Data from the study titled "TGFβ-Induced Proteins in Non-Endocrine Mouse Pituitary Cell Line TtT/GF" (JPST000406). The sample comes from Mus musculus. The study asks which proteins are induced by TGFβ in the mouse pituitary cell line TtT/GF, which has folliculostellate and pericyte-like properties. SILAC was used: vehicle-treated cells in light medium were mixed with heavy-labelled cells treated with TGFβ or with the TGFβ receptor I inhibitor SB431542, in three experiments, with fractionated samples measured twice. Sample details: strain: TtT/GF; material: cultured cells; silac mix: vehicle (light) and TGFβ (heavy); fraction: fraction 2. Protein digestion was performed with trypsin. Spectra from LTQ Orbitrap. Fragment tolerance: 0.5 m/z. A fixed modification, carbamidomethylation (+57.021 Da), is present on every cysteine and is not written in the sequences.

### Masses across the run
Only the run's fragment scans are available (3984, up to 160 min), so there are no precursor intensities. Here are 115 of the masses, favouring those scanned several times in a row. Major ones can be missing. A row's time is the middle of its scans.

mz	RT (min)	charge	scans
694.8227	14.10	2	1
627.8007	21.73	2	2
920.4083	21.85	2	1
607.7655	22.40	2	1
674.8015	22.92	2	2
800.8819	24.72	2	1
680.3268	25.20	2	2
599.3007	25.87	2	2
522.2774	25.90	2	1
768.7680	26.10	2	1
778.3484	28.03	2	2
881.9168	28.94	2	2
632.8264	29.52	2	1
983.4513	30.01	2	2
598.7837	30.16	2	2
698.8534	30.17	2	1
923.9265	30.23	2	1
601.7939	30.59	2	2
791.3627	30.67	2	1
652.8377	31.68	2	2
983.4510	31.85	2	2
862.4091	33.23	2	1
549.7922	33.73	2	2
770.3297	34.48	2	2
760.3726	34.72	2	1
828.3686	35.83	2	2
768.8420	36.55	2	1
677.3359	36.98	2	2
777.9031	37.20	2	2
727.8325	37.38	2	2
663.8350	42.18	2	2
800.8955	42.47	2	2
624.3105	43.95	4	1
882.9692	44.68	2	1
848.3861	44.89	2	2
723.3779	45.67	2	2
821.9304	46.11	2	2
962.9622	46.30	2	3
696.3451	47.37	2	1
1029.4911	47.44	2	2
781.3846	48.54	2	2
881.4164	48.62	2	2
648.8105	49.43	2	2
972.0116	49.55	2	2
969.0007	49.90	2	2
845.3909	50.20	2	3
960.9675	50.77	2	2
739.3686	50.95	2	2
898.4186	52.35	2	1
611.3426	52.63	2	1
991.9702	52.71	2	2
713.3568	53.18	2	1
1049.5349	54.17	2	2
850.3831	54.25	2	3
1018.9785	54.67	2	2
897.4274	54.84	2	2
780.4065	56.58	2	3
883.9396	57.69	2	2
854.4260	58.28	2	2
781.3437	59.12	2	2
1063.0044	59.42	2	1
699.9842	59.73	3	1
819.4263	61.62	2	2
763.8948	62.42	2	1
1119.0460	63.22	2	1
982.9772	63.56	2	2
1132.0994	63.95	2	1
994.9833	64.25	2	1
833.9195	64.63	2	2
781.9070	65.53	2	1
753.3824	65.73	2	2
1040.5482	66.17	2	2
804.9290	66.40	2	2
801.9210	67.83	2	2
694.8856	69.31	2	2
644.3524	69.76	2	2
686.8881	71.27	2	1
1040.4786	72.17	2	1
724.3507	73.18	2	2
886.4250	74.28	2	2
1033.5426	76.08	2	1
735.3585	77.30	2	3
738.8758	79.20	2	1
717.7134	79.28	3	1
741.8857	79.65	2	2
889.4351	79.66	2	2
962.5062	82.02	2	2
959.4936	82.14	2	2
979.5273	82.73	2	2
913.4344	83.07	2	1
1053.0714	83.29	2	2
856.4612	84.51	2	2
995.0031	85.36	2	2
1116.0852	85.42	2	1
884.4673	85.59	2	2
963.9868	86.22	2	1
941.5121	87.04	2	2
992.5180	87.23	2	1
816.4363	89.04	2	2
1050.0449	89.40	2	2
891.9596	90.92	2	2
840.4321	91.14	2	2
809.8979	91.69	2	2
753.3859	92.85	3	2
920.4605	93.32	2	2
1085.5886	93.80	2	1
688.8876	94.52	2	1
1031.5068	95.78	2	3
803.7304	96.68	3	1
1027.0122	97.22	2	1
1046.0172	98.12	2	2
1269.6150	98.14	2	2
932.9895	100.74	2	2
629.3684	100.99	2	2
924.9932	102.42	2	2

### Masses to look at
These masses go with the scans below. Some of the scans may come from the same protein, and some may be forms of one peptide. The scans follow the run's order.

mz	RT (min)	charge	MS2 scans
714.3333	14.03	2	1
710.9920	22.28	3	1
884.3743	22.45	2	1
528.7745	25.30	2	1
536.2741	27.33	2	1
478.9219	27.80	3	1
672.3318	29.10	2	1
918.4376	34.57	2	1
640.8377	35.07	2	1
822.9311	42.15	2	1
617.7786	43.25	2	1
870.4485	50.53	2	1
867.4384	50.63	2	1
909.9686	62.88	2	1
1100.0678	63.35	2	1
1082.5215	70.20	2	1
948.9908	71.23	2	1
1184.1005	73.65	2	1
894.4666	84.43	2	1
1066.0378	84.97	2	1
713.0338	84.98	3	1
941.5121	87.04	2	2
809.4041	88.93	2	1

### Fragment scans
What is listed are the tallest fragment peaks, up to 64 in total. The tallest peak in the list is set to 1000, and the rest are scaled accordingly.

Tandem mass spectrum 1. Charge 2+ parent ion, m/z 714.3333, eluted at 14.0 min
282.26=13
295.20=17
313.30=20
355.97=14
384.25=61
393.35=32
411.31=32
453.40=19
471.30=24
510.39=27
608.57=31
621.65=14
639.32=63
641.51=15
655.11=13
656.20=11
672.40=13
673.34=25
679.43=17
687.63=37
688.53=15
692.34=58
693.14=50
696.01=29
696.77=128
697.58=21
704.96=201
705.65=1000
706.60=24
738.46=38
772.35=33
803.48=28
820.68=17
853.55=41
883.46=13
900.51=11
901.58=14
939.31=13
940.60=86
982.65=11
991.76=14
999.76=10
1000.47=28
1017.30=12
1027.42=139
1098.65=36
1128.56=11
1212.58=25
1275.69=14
Suggested sequence: QSNASSDVEVEEK(+6) [0.99]
Identified fragments: prec-H2O++ at 705.65 | y9 at 1027.42 | y8 at 940.60 | y5 at 639.32 | b4-NH3 at 384.25 | y7 at 853.55 | y6 at 738.46 | y10 at 1098.65 | b8-NH3 at 772.35 | y3-H2O at 393.35 | y3 at 411.31 | b10-NH3 at 1000.47 | y4 at 510.39 | b7-NH3 at 673.34 | y11 at 1212.58 | b5-NH3 at 471.30 | b3-NH3 at 313.30 | y2 at 282.26

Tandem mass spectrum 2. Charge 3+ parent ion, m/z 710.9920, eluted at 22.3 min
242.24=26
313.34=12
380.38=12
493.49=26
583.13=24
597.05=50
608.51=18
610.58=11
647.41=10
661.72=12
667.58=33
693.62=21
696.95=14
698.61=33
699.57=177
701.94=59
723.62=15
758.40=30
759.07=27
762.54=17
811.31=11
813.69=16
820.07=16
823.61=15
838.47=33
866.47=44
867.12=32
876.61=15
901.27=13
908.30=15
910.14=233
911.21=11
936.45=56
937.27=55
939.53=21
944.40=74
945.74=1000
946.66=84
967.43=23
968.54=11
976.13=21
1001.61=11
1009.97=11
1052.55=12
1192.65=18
Suggested sequence: LQASSEGHEPQEDDDLAQR(+6) [0.99]
Identified fragments: y17++ at 945.74 | y16++ at 910.14 | y17-H2O++ at 936.45 | y10++ at 597.05 | y15++ at 866.47 | y7 at 838.47 | y13++ at 758.40 | y4 at 493.49 | b2 at 242.24 | b11++ at 583.13 | y8 at 967.43 | b18++ at 976.13 | b9 at 939.53 | y10 at 1192.65 | y8 isotope at 968.54

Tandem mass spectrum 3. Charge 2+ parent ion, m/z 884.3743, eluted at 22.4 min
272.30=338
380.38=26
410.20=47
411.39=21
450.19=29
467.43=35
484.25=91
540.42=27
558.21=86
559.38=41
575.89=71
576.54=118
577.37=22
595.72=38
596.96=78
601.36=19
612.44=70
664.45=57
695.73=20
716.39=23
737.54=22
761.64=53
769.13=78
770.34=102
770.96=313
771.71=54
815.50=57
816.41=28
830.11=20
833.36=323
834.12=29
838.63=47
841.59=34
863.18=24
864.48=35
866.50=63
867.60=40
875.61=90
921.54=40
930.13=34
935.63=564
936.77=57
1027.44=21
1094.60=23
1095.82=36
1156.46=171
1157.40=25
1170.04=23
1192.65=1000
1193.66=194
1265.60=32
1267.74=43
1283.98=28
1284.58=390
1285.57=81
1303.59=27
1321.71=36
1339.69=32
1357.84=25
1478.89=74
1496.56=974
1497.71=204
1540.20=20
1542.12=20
Suggested sequence: ACSQEPCPPEQPDPR [0.99]
Identified fragments: y10 at 1192.65 | b13 at 1496.56 | y8 at 935.63 | b11 at 1284.58 | y2 at 272.30 | b7 at 833.36 | b13 isotope at 1497.71 | y10 isotope at 1193.66 | b10 at 1156.46 | b5 at 576.54 | y4 at 484.25 | prec-H2O++ at 875.61 | b5-H2O at 558.21 | b11 isotope at 1285.57 | y10++ at 596.96 | y13++ at 769.13 | y5 at 612.44 | y8 isotope at 936.77 | b7-H2O at 815.50 | y7 at 838.63 | y11 at 1321.71 | y4-NH3 at 467.43 | y11-H2O at 1303.59 | b10 isotope at 1157.40 | b5 isotope at 577.37 | b9 at 1027.44

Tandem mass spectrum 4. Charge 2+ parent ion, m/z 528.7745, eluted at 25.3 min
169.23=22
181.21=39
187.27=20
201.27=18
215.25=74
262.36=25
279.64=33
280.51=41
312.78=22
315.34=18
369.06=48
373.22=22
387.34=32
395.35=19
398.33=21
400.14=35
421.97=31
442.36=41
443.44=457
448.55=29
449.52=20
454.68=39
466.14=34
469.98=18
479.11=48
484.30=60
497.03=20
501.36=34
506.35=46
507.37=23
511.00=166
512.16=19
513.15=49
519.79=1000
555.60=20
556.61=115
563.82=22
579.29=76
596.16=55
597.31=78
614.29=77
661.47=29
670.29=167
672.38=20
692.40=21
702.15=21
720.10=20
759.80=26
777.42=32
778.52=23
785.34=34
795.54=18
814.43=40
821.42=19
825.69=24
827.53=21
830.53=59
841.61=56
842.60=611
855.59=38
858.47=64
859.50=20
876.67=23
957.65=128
Suggested sequence: VDGDNIYVR(+6) [0.99]
Identified fragments: prec-H2O++ at 519.79 | y7 at 842.60 | y3 at 443.44 | y5 at 670.29 | y8 at 957.65 | y4 at 556.61 | b6-NH3 at 597.31 | b6 at 614.29 | b2 at 215.25 | b8-H2O at 858.47 | b5-NH3 at 484.30 | y2 at 280.51 | y1 at 181.21 | b5 at 501.36 | b4 at 387.34 | b7 at 777.42 | y2-H2O at 262.36 | b8 at 876.67 | a2 at 187.27

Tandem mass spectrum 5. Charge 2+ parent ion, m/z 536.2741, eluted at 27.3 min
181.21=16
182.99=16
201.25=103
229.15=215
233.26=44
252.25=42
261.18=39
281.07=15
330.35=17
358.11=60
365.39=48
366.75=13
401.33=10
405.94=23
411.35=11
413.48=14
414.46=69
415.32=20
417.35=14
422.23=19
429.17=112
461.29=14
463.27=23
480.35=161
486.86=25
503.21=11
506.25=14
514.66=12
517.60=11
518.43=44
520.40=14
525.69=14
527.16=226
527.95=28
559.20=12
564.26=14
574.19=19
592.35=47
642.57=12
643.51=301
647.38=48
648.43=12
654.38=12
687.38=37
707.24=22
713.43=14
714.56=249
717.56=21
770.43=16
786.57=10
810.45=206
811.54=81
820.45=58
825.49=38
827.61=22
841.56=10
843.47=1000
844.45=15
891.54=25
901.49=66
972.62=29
Suggested sequence: VEEAYDLAR(+6) [0.99]
Identified fragments: y7 at 843.47 | y5 at 643.51 | y6 at 714.56 | prec-H2O++ at 527.16 | b2 at 229.15 | y4 at 480.35 | b4 at 429.17 | a2 at 201.25 | b7 at 820.45 | y3 at 365.39 | b5 at 592.35 | y2 at 252.25 | y7-H2O at 825.49 | y8 at 972.62 | b8 at 891.54 | y8++ at 486.86 | y4-NH3 at 463.27 | b6 at 707.24 | y7 isotope at 844.45

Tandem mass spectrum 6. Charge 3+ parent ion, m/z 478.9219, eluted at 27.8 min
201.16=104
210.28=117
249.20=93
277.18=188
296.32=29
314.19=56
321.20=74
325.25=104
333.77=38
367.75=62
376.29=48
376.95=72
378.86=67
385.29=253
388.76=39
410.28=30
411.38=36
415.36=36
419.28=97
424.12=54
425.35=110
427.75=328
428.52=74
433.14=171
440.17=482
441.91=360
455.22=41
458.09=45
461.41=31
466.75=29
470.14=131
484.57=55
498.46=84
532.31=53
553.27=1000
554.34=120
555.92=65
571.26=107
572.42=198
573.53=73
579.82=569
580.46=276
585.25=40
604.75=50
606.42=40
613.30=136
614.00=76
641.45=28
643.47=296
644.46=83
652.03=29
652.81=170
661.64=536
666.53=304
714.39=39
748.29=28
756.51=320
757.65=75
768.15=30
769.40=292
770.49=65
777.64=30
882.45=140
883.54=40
Suggested sequence: LYK(+6)DDQLLDDGK(+6) [0.99]
Identified fragments: y5 at 553.27 | y10++ at 579.82 | y11++ at 661.64 | y4 at 440.17 | b7++ at 441.91 | y6 at 666.53 | b6 at 769.40 | b6++ at 385.29 | b2 at 277.18 | y11-NH3++ or y11-H2O++ at 652.81 | b7 at 882.45 | b10++ at 613.30 | y5 isotope at 554.34 | y2 at 210.28 | y3 at 325.25 | a2 at 249.20 | b8++ at 498.46 | b5++ at 321.20 | b9++ at 555.92 | b6 isotope at 770.49 | y8++ at 455.22 | b7 isotope at 883.54 | y6++ at 333.77 | b3 at 411.38 | b5 at 641.45

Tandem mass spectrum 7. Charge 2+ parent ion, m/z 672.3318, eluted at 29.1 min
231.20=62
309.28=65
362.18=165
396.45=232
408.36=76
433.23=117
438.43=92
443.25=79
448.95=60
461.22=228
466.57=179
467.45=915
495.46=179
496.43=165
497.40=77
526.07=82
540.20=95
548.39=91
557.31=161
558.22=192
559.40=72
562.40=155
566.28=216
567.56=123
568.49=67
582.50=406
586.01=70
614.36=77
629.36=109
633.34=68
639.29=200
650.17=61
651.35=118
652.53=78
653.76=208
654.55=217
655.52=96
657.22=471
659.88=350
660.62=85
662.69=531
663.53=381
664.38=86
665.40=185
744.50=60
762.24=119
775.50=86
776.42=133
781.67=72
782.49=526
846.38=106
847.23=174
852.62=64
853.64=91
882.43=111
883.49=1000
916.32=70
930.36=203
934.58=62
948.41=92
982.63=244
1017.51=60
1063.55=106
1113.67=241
Suggested sequence: TEMVTISDASQR(+6) [0.99]
Identified fragments: y8 at 883.49 | y4 at 467.45 | y7 at 782.49 | y5 at 582.50 | y9 at 982.63 | y10 at 1113.67 | y3 at 396.45 | b4 at 461.22 | b3 at 362.18 | y10++ at 557.31 | b5 at 562.40 | y6-H2O at 651.35 | b9 at 948.41 | b4-H2O at 443.25 | y2 at 309.28 | b2 at 231.20 | b7-H2O at 744.50 | b10-H2O at 1017.51

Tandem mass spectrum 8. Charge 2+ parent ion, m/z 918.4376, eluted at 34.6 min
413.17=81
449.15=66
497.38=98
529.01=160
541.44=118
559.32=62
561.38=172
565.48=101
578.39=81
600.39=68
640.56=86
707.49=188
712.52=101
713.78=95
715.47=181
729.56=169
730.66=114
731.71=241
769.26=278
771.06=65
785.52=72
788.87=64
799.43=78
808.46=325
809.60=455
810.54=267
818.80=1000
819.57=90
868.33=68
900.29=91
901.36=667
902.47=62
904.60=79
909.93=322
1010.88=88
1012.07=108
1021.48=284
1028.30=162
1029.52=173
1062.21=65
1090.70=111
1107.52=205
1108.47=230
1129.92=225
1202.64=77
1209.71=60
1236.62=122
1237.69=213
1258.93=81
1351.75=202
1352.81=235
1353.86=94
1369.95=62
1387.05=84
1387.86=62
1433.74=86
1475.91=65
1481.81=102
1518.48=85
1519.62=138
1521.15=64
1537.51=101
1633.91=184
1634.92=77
Suggested sequence: AEVGKDESVITEEMNGK [0.99]
Identified fragments: y15++ at 818.80 | y15-H2O++ at 809.60 | y7 at 808.46 | prec-H2O++ at 909.93 | y14++ at 769.26 | b11 at 1129.92 | y10 at 1107.52 | y12 at 1351.75 | y6 at 707.49 | y5-NH3 at 561.38 | b7 at 729.56 | y11 at 1236.62 | y10-NH3 at 1090.70 | b7-NH3 at 712.52 | b11++ at 565.48 | y5 at 578.39 | b12 at 1258.93 | y8-NH3 at 904.60 | b8-NH3 at 799.43 | b6 at 600.39 | y4 at 449.15 | b13-H2O at 1369.95

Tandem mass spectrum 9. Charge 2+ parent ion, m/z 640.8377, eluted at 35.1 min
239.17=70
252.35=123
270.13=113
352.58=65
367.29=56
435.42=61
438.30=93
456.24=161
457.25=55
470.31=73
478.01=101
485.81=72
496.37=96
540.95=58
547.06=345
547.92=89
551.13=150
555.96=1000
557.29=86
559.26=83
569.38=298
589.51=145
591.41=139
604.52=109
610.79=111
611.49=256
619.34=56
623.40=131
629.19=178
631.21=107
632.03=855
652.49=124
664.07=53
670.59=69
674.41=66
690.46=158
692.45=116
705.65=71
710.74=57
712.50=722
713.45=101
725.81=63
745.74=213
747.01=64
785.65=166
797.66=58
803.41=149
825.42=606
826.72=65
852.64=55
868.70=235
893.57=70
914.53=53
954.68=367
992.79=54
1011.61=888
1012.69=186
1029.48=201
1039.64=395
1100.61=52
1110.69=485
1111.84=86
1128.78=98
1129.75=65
Suggested sequence: VAVGELTDEDVK(+6) [0.99]
Identified fragments: y10++ at 555.96 | y9 at 1011.61 | prec-H2O++ at 632.03 | y6 at 712.50 | y7 at 825.42 | y10 at 1110.69 | y8 at 954.68 | y10-H2O++ at 547.06 | b6 at 569.38 | y5 at 611.49 | b10 at 1029.48 | y9 isotope at 1012.69 | b8 at 785.65 | b5 at 456.24 | y11++ at 591.41 | b7-H2O at 652.49 | y2 at 252.35 | b3 at 270.13 | y8++ at 478.01 | y6 isotope at 713.45 | b11 at 1128.78 | y4 at 496.37 | b5-H2O at 438.30 | y10 isotope at 1111.84 | b7 at 670.59 | b11 isotope at 1129.75 | y3 at 367.29 | b5 isotope at 457.25 | b9 at 914.53 | a11 at 1100.61

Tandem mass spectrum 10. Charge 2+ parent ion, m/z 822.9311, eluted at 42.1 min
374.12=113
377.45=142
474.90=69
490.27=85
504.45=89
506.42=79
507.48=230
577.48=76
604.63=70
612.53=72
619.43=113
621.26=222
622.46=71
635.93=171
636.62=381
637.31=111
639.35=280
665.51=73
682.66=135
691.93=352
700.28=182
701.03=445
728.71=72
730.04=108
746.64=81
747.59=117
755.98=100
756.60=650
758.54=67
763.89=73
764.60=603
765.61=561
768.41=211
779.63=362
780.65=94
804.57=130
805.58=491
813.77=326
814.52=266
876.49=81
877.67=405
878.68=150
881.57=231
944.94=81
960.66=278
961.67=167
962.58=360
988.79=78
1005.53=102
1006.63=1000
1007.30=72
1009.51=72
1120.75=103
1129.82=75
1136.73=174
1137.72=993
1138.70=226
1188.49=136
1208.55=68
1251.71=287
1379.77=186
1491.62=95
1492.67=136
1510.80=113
Suggested sequence: DEEK(+6)MEIQEIQLK(+6) [0.60] / DEEK(+6)MELQEIQLK(+6) [0.40]
The sequence fits with Ile and with Leu.
Identified fragments, assuming the first: y8 at 1006.63 | y9 at 1137.72 | y6 at 764.60 | y11++ at 701.03 | y7 at 877.67 | y5 or y10++ at 636.62 | prec-H2O++ at 813.77 | b10 at 1251.71 | b5 at 639.35 | b7 at 881.57 | y4 at 507.48 | b6 at 768.41 | b11 at 1379.77 | y7 isotope at 878.68 | y3-NH3 at 377.45 | y6-NH3 at 747.59 | y5-NH3 at 619.43 | b3 or y6-H2O++ at 374.12 | y9-NH3 at 1120.75 | b4-H2O at 490.27 | y8-H2O at 988.79 | b8 at 1009.51

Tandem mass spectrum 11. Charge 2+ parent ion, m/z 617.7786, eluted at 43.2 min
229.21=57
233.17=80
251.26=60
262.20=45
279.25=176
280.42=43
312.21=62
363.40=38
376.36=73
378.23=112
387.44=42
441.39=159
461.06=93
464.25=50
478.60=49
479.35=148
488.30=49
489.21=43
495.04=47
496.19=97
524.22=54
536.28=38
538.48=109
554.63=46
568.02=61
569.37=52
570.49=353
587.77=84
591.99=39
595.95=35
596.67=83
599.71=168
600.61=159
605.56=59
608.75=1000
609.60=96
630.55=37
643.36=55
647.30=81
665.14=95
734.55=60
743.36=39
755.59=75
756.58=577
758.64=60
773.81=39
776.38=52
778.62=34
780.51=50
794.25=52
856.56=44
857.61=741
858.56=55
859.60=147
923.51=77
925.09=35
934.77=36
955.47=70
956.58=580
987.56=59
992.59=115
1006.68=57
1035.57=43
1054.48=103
Suggested sequence: YDVTWEEMR(+6) [0.99]
Identified fragments: prec-H2O++ at 608.75 | y6 at 857.61 | y7 at 956.58 | y5 at 756.58 | y4 at 570.49 | b2 at 279.25 | y3 at 441.39 | b4 at 479.35 | b3 at 378.23 | b8 at 1054.48 | b5-H2O at 647.30 | b7 at 923.51 | y2 at 312.21 | a2 at 251.26 | y6 isotope at 858.56 | b6-H2O at 776.38

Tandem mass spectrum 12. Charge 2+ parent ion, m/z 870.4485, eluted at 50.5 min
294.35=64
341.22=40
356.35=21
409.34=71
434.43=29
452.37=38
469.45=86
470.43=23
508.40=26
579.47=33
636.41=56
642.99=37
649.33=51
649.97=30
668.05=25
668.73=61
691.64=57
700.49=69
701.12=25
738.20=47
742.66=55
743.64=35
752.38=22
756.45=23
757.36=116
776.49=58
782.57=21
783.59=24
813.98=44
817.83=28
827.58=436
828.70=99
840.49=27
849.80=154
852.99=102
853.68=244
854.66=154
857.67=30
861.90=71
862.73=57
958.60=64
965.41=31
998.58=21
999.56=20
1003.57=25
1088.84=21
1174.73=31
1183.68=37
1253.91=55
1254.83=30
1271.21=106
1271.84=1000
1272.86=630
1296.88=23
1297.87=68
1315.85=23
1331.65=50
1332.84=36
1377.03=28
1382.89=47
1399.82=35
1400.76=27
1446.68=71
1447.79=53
Suggested sequence: LNIQPSETDYAVDIR(+6) [0.99]
Identified fragments: y11 at 1271.84 | y11 isotope at 1272.86 | y13++ at 757.36 | b4 at 469.45 | b13 at 1446.68 | y3 at 409.34 | y12++ at 700.49 | y8 at 958.60 | y2 at 294.35 | y6 at 742.66 | b13 isotope at 1447.79 | b12 at 1331.65 | y14++ at 813.98 | b3 at 341.22 | b4-NH3 at 452.37 | b12 isotope at 1332.84 | y12 at 1399.82 | y5 at 579.47 | y10 at 1174.73 | y7 at 857.67 | y12 isotope at 1400.76 | y7-NH3 at 840.49 | y4 at 508.40 | b4 isotope at 470.43 | b7 at 782.57 | b9 at 998.58

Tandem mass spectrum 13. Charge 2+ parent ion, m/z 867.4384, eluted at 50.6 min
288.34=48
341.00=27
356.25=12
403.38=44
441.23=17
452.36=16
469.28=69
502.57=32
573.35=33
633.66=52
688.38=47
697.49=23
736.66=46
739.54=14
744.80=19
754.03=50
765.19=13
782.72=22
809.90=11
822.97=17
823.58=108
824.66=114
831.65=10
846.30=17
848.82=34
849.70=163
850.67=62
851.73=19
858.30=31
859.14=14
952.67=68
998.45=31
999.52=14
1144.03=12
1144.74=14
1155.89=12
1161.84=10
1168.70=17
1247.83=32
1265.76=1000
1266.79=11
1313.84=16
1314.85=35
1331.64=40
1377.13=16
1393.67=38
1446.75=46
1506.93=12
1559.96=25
Relative to scan 12, the neutral mass is about 6.02 Da lighter. Recurring here: scan 12's b4, b7, b9, b12 and b13. Shifted by that mass: that scan's y2 to 288.34, y3 to 403.38, y4 to 502.57, y5 to 573.35, y6 to 736.66.
Suggested sequence: LNIQPSETDYAVDIR [0.99]
Identified fragments: y11 at 1265.76 | b4 at 469.28 | y8 at 952.67 | y11++ at 633.66 | y13++ at 754.03 | y2 at 288.34 | y12-H2O++ at 688.38 | y6 at 736.66 | b13 at 1446.75 | y3 at 403.38 | b12 at 1331.64 | y12 at 1393.67 | b12-NH3 at 1314.85 | y5 at 573.35 | y11-H2O at 1247.83 | y4 at 502.57 | b9 at 998.45 | b14 at 1559.96 | y12++ at 697.49 | b7 at 782.72 | b9 isotope at 999.52 | y11 isotope at 1266.79

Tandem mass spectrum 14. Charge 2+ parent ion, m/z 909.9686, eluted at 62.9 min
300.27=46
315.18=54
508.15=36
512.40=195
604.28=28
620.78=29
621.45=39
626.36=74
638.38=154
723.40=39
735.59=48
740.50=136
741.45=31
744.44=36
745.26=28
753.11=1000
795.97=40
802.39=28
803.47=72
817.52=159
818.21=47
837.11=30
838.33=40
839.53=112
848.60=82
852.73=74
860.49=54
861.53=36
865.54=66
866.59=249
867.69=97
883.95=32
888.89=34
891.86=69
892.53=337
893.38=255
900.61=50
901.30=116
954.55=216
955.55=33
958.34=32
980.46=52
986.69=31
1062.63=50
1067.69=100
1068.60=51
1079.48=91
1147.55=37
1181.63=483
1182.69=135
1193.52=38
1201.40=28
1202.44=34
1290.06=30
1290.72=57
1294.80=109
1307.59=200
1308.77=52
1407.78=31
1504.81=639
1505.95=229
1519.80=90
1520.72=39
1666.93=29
Suggested sequence: NAEPLINLDVNNPDFK(+6) [0.99]
Identified fragments: y13++ at 753.11 | y13 at 1504.81 | y10 at 1181.63 | y13 isotope at 1505.95 | y8 at 954.55 | b12 at 1307.59 | y4 at 512.40 | y14++ at 817.52 | b6 at 638.38 | y6 at 740.50 | y10 isotope at 1182.69 | prec-H2O++ at 901.30 | y7 at 839.53 | y11 at 1294.80 | y9 at 1067.69 | b10 at 1079.48 | b14 at 1519.80 | b8-NH3 at 848.60 | y5 at 626.36 | b8 at 865.54 | b12-NH3 at 1290.72 | b3 at 315.18 | b9 at 980.46 | b12 isotope at 1308.77 | y9 isotope at 1068.60 | b10-NH3 at 1062.63 | b7-NH3 at 735.59 | y2 at 300.27 | y6-NH3 at 723.40 | b14 isotope at 1520.72 | b6-NH3 at 621.45 | b11 at 1193.52 | b5-NH3 at 508.15 | y8 isotope at 955.55 | y12 at 1407.78 | y6 isotope at 741.45 | b15 at 1666.93

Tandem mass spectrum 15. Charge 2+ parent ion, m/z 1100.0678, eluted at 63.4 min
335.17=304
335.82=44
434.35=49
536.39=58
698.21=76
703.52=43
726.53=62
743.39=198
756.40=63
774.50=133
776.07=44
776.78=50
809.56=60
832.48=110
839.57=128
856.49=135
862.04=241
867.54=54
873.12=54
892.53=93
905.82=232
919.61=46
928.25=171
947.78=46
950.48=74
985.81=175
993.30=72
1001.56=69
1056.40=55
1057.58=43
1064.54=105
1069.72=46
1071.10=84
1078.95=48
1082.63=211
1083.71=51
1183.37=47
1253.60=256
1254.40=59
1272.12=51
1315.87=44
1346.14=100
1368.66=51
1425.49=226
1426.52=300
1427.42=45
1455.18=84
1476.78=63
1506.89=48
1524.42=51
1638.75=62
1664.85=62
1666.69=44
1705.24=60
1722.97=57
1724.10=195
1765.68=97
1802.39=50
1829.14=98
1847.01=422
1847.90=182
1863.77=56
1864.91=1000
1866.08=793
Suggested sequence: IIYSPTVGDPIDEYTTVPGR(+6) [0.99]
Identified fragments: b17 at 1864.91 | b17 isotope at 1866.08 | b17-H2O at 1847.01 | y3 at 335.17 | y11 at 1253.60 | y16++ at 862.04 | y17++ at 905.82 | y13 at 1425.49 | b17-H2O isotope at 1847.90 | y8 or b9-H2O at 928.25 | b7 at 774.50 | b16 at 1765.68 | b7-H2O at 756.40 | b15 at 1664.85 | y16 at 1722.97 | y12 at 1368.66 | y4 at 434.35 | y14-H2O at 1506.89

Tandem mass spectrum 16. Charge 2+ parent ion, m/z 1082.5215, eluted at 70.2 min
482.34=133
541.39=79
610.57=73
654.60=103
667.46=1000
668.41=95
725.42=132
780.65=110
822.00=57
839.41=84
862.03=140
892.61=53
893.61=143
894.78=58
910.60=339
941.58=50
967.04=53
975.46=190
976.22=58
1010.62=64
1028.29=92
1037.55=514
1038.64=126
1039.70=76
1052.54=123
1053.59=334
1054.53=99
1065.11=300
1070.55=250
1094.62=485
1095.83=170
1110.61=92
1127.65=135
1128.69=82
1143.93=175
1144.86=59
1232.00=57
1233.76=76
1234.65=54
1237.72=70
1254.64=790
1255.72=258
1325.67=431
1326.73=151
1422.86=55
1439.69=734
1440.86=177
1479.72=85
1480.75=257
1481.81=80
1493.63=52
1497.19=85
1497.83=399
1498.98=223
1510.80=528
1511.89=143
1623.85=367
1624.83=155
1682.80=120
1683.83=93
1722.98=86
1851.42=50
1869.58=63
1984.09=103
Suggested sequence: DVGGIVLANACGPCIGQWDR(+6) [0.99]
Identified fragments: y5 at 667.46 | y10 at 1254.64 | y12 at 1439.69 | y13 at 1510.80 | y8 at 1037.55 | y9 at 1094.62 | y11 at 1325.67 | b15 at 1497.83 | y14 at 1623.85 | b10 at 910.60 | b11-NH3 at 1053.59 | y10 isotope at 1255.72 | b15-NH3 at 1480.75 | b11 at 1070.55 | b15 isotope at 1498.98 | y18++ at 975.46 | y12 isotope at 1440.86 | y14 isotope at 1624.83 | y11 isotope at 1326.73 | b10-NH3 at 893.61 | y13 isotope at 1511.89 | y15++ at 862.03 | b12 at 1127.65 | y3 at 482.34 | b8 at 725.42 | y8 isotope at 1038.64 | b11-H2O at 1052.54 | b17 at 1682.80 | y6 at 780.65 | b7 or y11-H2O++ at 654.60 | b19 at 1984.09 | b11-NH3 isotope at 1054.53 | y5 isotope at 668.41 | b17 isotope at 1683.83 | b12-NH3 at 1110.61 | y15 at 1722.98 | b15-H2O at 1479.72 | b9 at 839.41 | b12 isotope at 1128.69 | b15-NH3 isotope at 1481.81 | b6 at 541.39 | y4 at 610.57 | y10-NH3 at 1237.72 | b10-NH3 isotope at 894.78 | b10-H2O at 892.61 | y13-NH3 at 1493.63

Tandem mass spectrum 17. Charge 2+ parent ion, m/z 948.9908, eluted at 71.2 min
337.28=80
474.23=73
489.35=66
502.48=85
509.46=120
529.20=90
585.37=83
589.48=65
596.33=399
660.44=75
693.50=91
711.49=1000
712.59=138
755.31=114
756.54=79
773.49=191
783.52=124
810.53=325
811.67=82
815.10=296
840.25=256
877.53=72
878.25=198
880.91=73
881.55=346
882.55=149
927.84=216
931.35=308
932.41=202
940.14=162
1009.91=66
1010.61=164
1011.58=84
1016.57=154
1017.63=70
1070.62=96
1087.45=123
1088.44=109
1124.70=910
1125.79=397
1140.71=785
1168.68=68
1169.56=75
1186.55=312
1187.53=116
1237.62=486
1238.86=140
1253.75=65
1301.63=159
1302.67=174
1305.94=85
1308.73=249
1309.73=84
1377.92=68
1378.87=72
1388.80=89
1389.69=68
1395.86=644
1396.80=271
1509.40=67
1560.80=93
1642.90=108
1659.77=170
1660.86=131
Suggested sequence: FALGISAINEAVDSGDVGR(+6) [0.99]
Identified fragments: y7 at 711.49 | y11 at 1124.70 | y14 at 1395.86 | y12 at 1237.62 | y6 at 596.33 | y11 isotope at 1125.79 | y9 at 881.55 | y8 at 810.53 | b12 at 1186.55 | y14 isotope at 1396.80 | y17++ at 840.25 | y13 at 1308.73 | b8 at 773.49 | b17 at 1659.77 | y10 at 1010.61 | prec-H2O++ at 940.14 | b13 at 1301.63 | b10 at 1016.57 | y9 isotope at 882.55 | y7 isotope at 712.59 | b17 isotope at 1660.86 | y16++ at 783.52 | b11 at 1087.45 | y5 at 509.46 | b12 isotope at 1187.53 | b8-H2O or y15++ at 755.31 | b17-NH3 at 1642.90 | b11-NH3 at 1070.62 | b16 at 1560.80 | y7-H2O at 693.50 | b14 at 1388.80 | b5 at 502.48 | y13 isotope at 1309.73 | y10 isotope at 1011.58 | y8 isotope at 811.67 | y3 at 337.28 | b12-NH3 at 1169.56 | b7 at 660.44 | a5 at 474.23 | y14-NH3 at 1378.87 | b10 isotope at 1017.63 | b12-H2O at 1168.68 | y14-H2O at 1377.92 | b14 isotope at 1389.69 | b6 at 589.48

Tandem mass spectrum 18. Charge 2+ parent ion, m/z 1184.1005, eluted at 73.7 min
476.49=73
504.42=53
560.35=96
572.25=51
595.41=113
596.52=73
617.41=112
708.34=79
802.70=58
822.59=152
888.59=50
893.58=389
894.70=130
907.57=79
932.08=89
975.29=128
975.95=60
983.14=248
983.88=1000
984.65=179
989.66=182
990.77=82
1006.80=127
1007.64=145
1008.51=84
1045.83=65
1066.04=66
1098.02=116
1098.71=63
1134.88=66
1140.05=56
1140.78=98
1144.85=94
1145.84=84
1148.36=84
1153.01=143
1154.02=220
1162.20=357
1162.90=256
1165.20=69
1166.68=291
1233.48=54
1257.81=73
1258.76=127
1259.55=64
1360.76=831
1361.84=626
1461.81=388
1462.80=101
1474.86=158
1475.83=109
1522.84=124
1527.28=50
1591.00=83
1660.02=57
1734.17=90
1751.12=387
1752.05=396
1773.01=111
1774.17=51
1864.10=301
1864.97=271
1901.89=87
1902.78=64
Suggested sequence: YGALVICETPEQIANLEEVGR(+6) [0.99]
Identified fragments: y12 at 1360.76 | y15 isotope at 1752.05 | y8 at 893.58 | y13 at 1461.81 | y15 at 1751.12 | y16 at 1864.10 | y16 isotope at 1864.97 | b9-H2O or y9-NH3 at 989.66 | b13 at 1474.86 | y7 at 822.59 | b9 at 1007.64 | y8 isotope at 894.70 | y9 at 1006.80 | y5 at 595.41 | b6 at 617.41 | b16 at 1773.01 | b13 isotope at 1475.83 | y13 isotope at 1462.80 | b17 at 1901.89 | b9 isotope at 1008.51 | y14 at 1591.00 | y6 at 708.34 | a5 at 476.49 | y10 at 1134.88 | b17 isotope at 1902.78 | b15 at 1660.02 | b11 at 1233.48 | b5 at 504.42 | b16 isotope at 1774.17 | b8-H2O at 888.59

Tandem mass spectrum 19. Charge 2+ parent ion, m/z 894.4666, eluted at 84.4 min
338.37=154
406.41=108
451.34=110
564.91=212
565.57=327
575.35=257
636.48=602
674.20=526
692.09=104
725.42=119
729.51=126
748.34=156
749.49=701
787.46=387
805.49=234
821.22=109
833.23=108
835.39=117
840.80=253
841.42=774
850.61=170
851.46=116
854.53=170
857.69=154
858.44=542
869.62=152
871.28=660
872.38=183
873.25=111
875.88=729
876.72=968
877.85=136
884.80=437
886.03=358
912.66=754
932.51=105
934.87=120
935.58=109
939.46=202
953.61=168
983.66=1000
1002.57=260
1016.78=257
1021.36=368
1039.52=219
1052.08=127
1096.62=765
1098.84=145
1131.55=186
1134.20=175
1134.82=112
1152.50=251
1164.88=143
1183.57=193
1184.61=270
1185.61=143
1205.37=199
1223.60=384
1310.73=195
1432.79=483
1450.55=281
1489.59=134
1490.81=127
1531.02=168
Suggested sequence: EQGYDVIAYLANIGQK(+6) [0.99]
Identified fragments: y9 at 983.66 | y10 at 1096.62 | y8 at 912.66 | y7 at 749.49 | y6 at 636.48 | b8-H2O at 858.44 | b6-H2O at 674.20 | b13-H2O at 1432.79 | b7-H2O at 787.46 | b11 at 1223.60 | y5 at 565.57 | b5-H2O at 575.35 | b10 at 1152.50 | b7 at 805.49 | b9 at 1039.52 | y12 at 1310.73 | y14 at 1531.02 | y3 at 338.37 | y4 at 451.34

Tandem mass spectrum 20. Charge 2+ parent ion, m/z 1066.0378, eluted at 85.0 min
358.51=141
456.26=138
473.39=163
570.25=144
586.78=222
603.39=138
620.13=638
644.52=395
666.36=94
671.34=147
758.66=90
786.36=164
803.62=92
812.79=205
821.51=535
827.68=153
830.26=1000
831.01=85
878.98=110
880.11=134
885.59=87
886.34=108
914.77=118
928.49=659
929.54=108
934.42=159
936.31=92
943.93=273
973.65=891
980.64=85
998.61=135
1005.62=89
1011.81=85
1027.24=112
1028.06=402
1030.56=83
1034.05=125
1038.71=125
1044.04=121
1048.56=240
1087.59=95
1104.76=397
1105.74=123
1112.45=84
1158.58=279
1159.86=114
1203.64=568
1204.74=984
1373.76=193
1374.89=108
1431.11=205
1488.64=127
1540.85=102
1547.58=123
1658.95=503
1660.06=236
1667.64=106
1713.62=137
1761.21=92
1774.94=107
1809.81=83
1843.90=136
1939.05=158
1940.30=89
Suggested sequence: MLLDPMGGIVMTNDGNAILR [0.99]
Identified fragments: y16++ at 830.26 | y9 at 973.65 | b9 at 928.49 | y11 at 1203.64 | y16 at 1658.95 | y10 at 1104.76 | b11 at 1158.58 | y16 isotope at 1660.06 | y14 at 1431.11 | y13 or b13 at 1373.76 | b4 at 473.39 | b19-H2O at 1939.05 | b5 at 570.25 | b3 at 358.51 | b18 at 1843.90 | b14 at 1488.64 | y10 isotope at 1105.74 | b9 isotope at 929.54 | y10-NH3 at 1087.59 | y7 or b7 at 758.66

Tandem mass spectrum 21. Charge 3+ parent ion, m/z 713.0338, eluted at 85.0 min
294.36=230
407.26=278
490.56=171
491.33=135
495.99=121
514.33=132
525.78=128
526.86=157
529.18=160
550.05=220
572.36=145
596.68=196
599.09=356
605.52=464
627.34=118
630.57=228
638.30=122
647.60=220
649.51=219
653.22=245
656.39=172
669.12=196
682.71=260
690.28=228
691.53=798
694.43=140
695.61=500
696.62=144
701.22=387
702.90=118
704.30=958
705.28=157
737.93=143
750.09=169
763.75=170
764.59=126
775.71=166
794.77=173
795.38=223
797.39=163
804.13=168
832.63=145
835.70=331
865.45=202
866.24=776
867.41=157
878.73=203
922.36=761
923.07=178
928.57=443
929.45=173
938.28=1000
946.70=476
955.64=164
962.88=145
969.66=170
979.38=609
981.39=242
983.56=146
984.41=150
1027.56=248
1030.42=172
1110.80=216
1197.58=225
Suggested sequence: MLLDPMGGIVMTNDGNAILR(+6) [0.99]
Identified fragments: b17++ at 866.24 | b18++ at 922.36 | y9 at 979.38 | y18++ at 946.70 | y11++ at 605.52 | b9 at 928.57 | b6 at 701.22 | y3 at 407.26 | b10 at 1027.56 | y2 at 294.36 | y13++ at 690.28 | b12++ at 630.57 | y6 at 649.51 | b9 isotope at 929.45 | b8-H2O at 797.39 | b10++ at 514.33

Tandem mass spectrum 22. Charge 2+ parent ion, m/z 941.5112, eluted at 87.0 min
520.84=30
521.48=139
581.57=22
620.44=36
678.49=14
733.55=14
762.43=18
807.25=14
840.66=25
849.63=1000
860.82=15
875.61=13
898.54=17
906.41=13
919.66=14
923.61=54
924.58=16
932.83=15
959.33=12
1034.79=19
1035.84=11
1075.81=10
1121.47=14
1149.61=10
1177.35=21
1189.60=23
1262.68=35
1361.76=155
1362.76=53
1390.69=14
Suggested sequence: ALPPLWENLDLVPAGDR(+6) [0.99]
Identified fragments: y15++ at 849.63 | b12 at 1361.76 | y5 at 521.48 | b12 isotope at 1362.76 | y6 at 620.44 | b11 at 1262.68 | y15-H2O++ at 840.66

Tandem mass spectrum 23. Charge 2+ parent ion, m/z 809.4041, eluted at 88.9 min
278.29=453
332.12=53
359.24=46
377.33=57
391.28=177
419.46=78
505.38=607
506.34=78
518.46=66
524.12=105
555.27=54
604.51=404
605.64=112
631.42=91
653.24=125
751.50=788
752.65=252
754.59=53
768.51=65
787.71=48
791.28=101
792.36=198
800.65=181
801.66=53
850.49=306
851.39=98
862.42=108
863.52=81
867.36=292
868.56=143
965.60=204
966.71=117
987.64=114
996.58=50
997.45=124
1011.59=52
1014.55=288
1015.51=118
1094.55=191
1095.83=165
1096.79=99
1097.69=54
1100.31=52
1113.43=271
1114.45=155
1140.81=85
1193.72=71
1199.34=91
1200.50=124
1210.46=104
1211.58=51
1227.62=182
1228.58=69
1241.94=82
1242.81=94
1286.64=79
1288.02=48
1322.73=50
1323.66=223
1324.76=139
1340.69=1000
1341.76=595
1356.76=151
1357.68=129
Suggested sequence: NFDFEDVFVNIPR(+6) [0.99]
Identified fragments: b11 at 1340.69 | y6 at 751.50 | y4 at 505.38 | b11 isotope at 1341.76 | y2 at 278.29 | y5 at 604.51 | y7 at 850.49 | b7 at 867.36 | b8 at 1014.55 | b9 at 1113.43 | y6 isotope at 752.65 | b11-NH3 at 1323.66 | y8 at 965.60 | y9 at 1094.55 | b10 at 1227.62 | prec-H2O++ at 800.65 | y3 at 391.28 | b9 isotope at 1114.45 | y11 at 1356.76 | b7 isotope at 868.56 | b11-NH3 isotope at 1324.76 | y11 isotope at 1357.68 | b5 at 653.24 | b8-NH3 at 997.45 | b8 isotope at 1015.51 | y8 isotope at 966.71 | y5 isotope at 605.64 | b4 at 524.12 | b10-NH3 at 1210.46 | y7 isotope at 851.39 | b10 isotope at 1228.58 | b6 at 768.51 | b3 at 377.33 | b10-NH3 isotope at 1211.58 | b11-H2O at 1322.73 | b8-H2O at 996.58 | b3-H2O at 359.24

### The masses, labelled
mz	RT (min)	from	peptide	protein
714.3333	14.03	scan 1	QSNASSDVEVEEK(+6)	Psip1
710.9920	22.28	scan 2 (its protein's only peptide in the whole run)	LQASSEGHEPQEDDDLAQR(+6)	Mrps23 (rests on one peptide)
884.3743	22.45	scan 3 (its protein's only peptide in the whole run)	ACSQEPCPPEQPDPR	Adamtsl4 (rests on one peptide)
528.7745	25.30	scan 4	VDGDNIYVR(+6)	Epb41l2
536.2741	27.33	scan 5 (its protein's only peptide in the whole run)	VEEAYDLAR(+6)	Psmb5 (rests on one peptide)
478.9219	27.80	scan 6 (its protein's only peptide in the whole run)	LYK(+6)DDQLLDDGK(+6)	Elob (rests on one peptide)
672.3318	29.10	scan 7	TEMVTISDASQR(+6)	Epb41l2
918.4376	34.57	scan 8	AEVGKDESVITEEMNGK	Epb41l2
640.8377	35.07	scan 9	VAVGELTDEDVK(+6)	Mcm2
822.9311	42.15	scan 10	DEEK(+6)MEIQEIQLK(+6) (I or L uncertain)	Tpm1 (or a close relative)
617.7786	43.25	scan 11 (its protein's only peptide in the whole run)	YDVTWEEMR(+6)	Emc2 (rests on one peptide)
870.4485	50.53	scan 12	LNIQPSETDYAVDIR(+6)	Uggt1
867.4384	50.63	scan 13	LNIQPSETDYAVDIR	Uggt1
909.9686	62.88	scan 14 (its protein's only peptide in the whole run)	NAEPLINLDVNNPDFK(+6)	RTRAF (rests on one peptide)
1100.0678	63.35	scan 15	IIYSPTVGDPIDEYTTVPGR(+6)	Col12a1
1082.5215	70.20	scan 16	DVGGIVLANACGPCIGQWDR(+6)	Aco2
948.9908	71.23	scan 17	FALGISAINEAVDSGDVGR(+6)	Iqgap1
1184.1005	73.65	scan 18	YGALVICETPEQIANLEEVGR(+6)	Tsfm
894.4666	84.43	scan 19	EQGYDVIAYLANIGQK(+6)	Ass1
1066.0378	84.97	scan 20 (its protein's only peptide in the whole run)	MLLDPMGGIVMTNDGNAILR	Cct3 (rests on one peptide)
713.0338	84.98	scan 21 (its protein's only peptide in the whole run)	MLLDPMGGIVMTNDGNAILR(+6)	Cct3 (rests on one peptide)
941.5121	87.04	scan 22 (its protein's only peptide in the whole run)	ALPPLWENLDLVPAGDR(+6)	Ca5b (rests on one peptide)
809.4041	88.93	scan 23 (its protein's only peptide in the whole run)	NFDFEDVFVNIPR(+6)	Ndufa9 (rests on one peptide)

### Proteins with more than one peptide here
- Scans 4, 7 and 8: 3 peptides of Band 4.1-like protein 2 (Epb41l2, O70318). These scans cover residues 600-608, 679-695 and 858-869 of its 988 residues.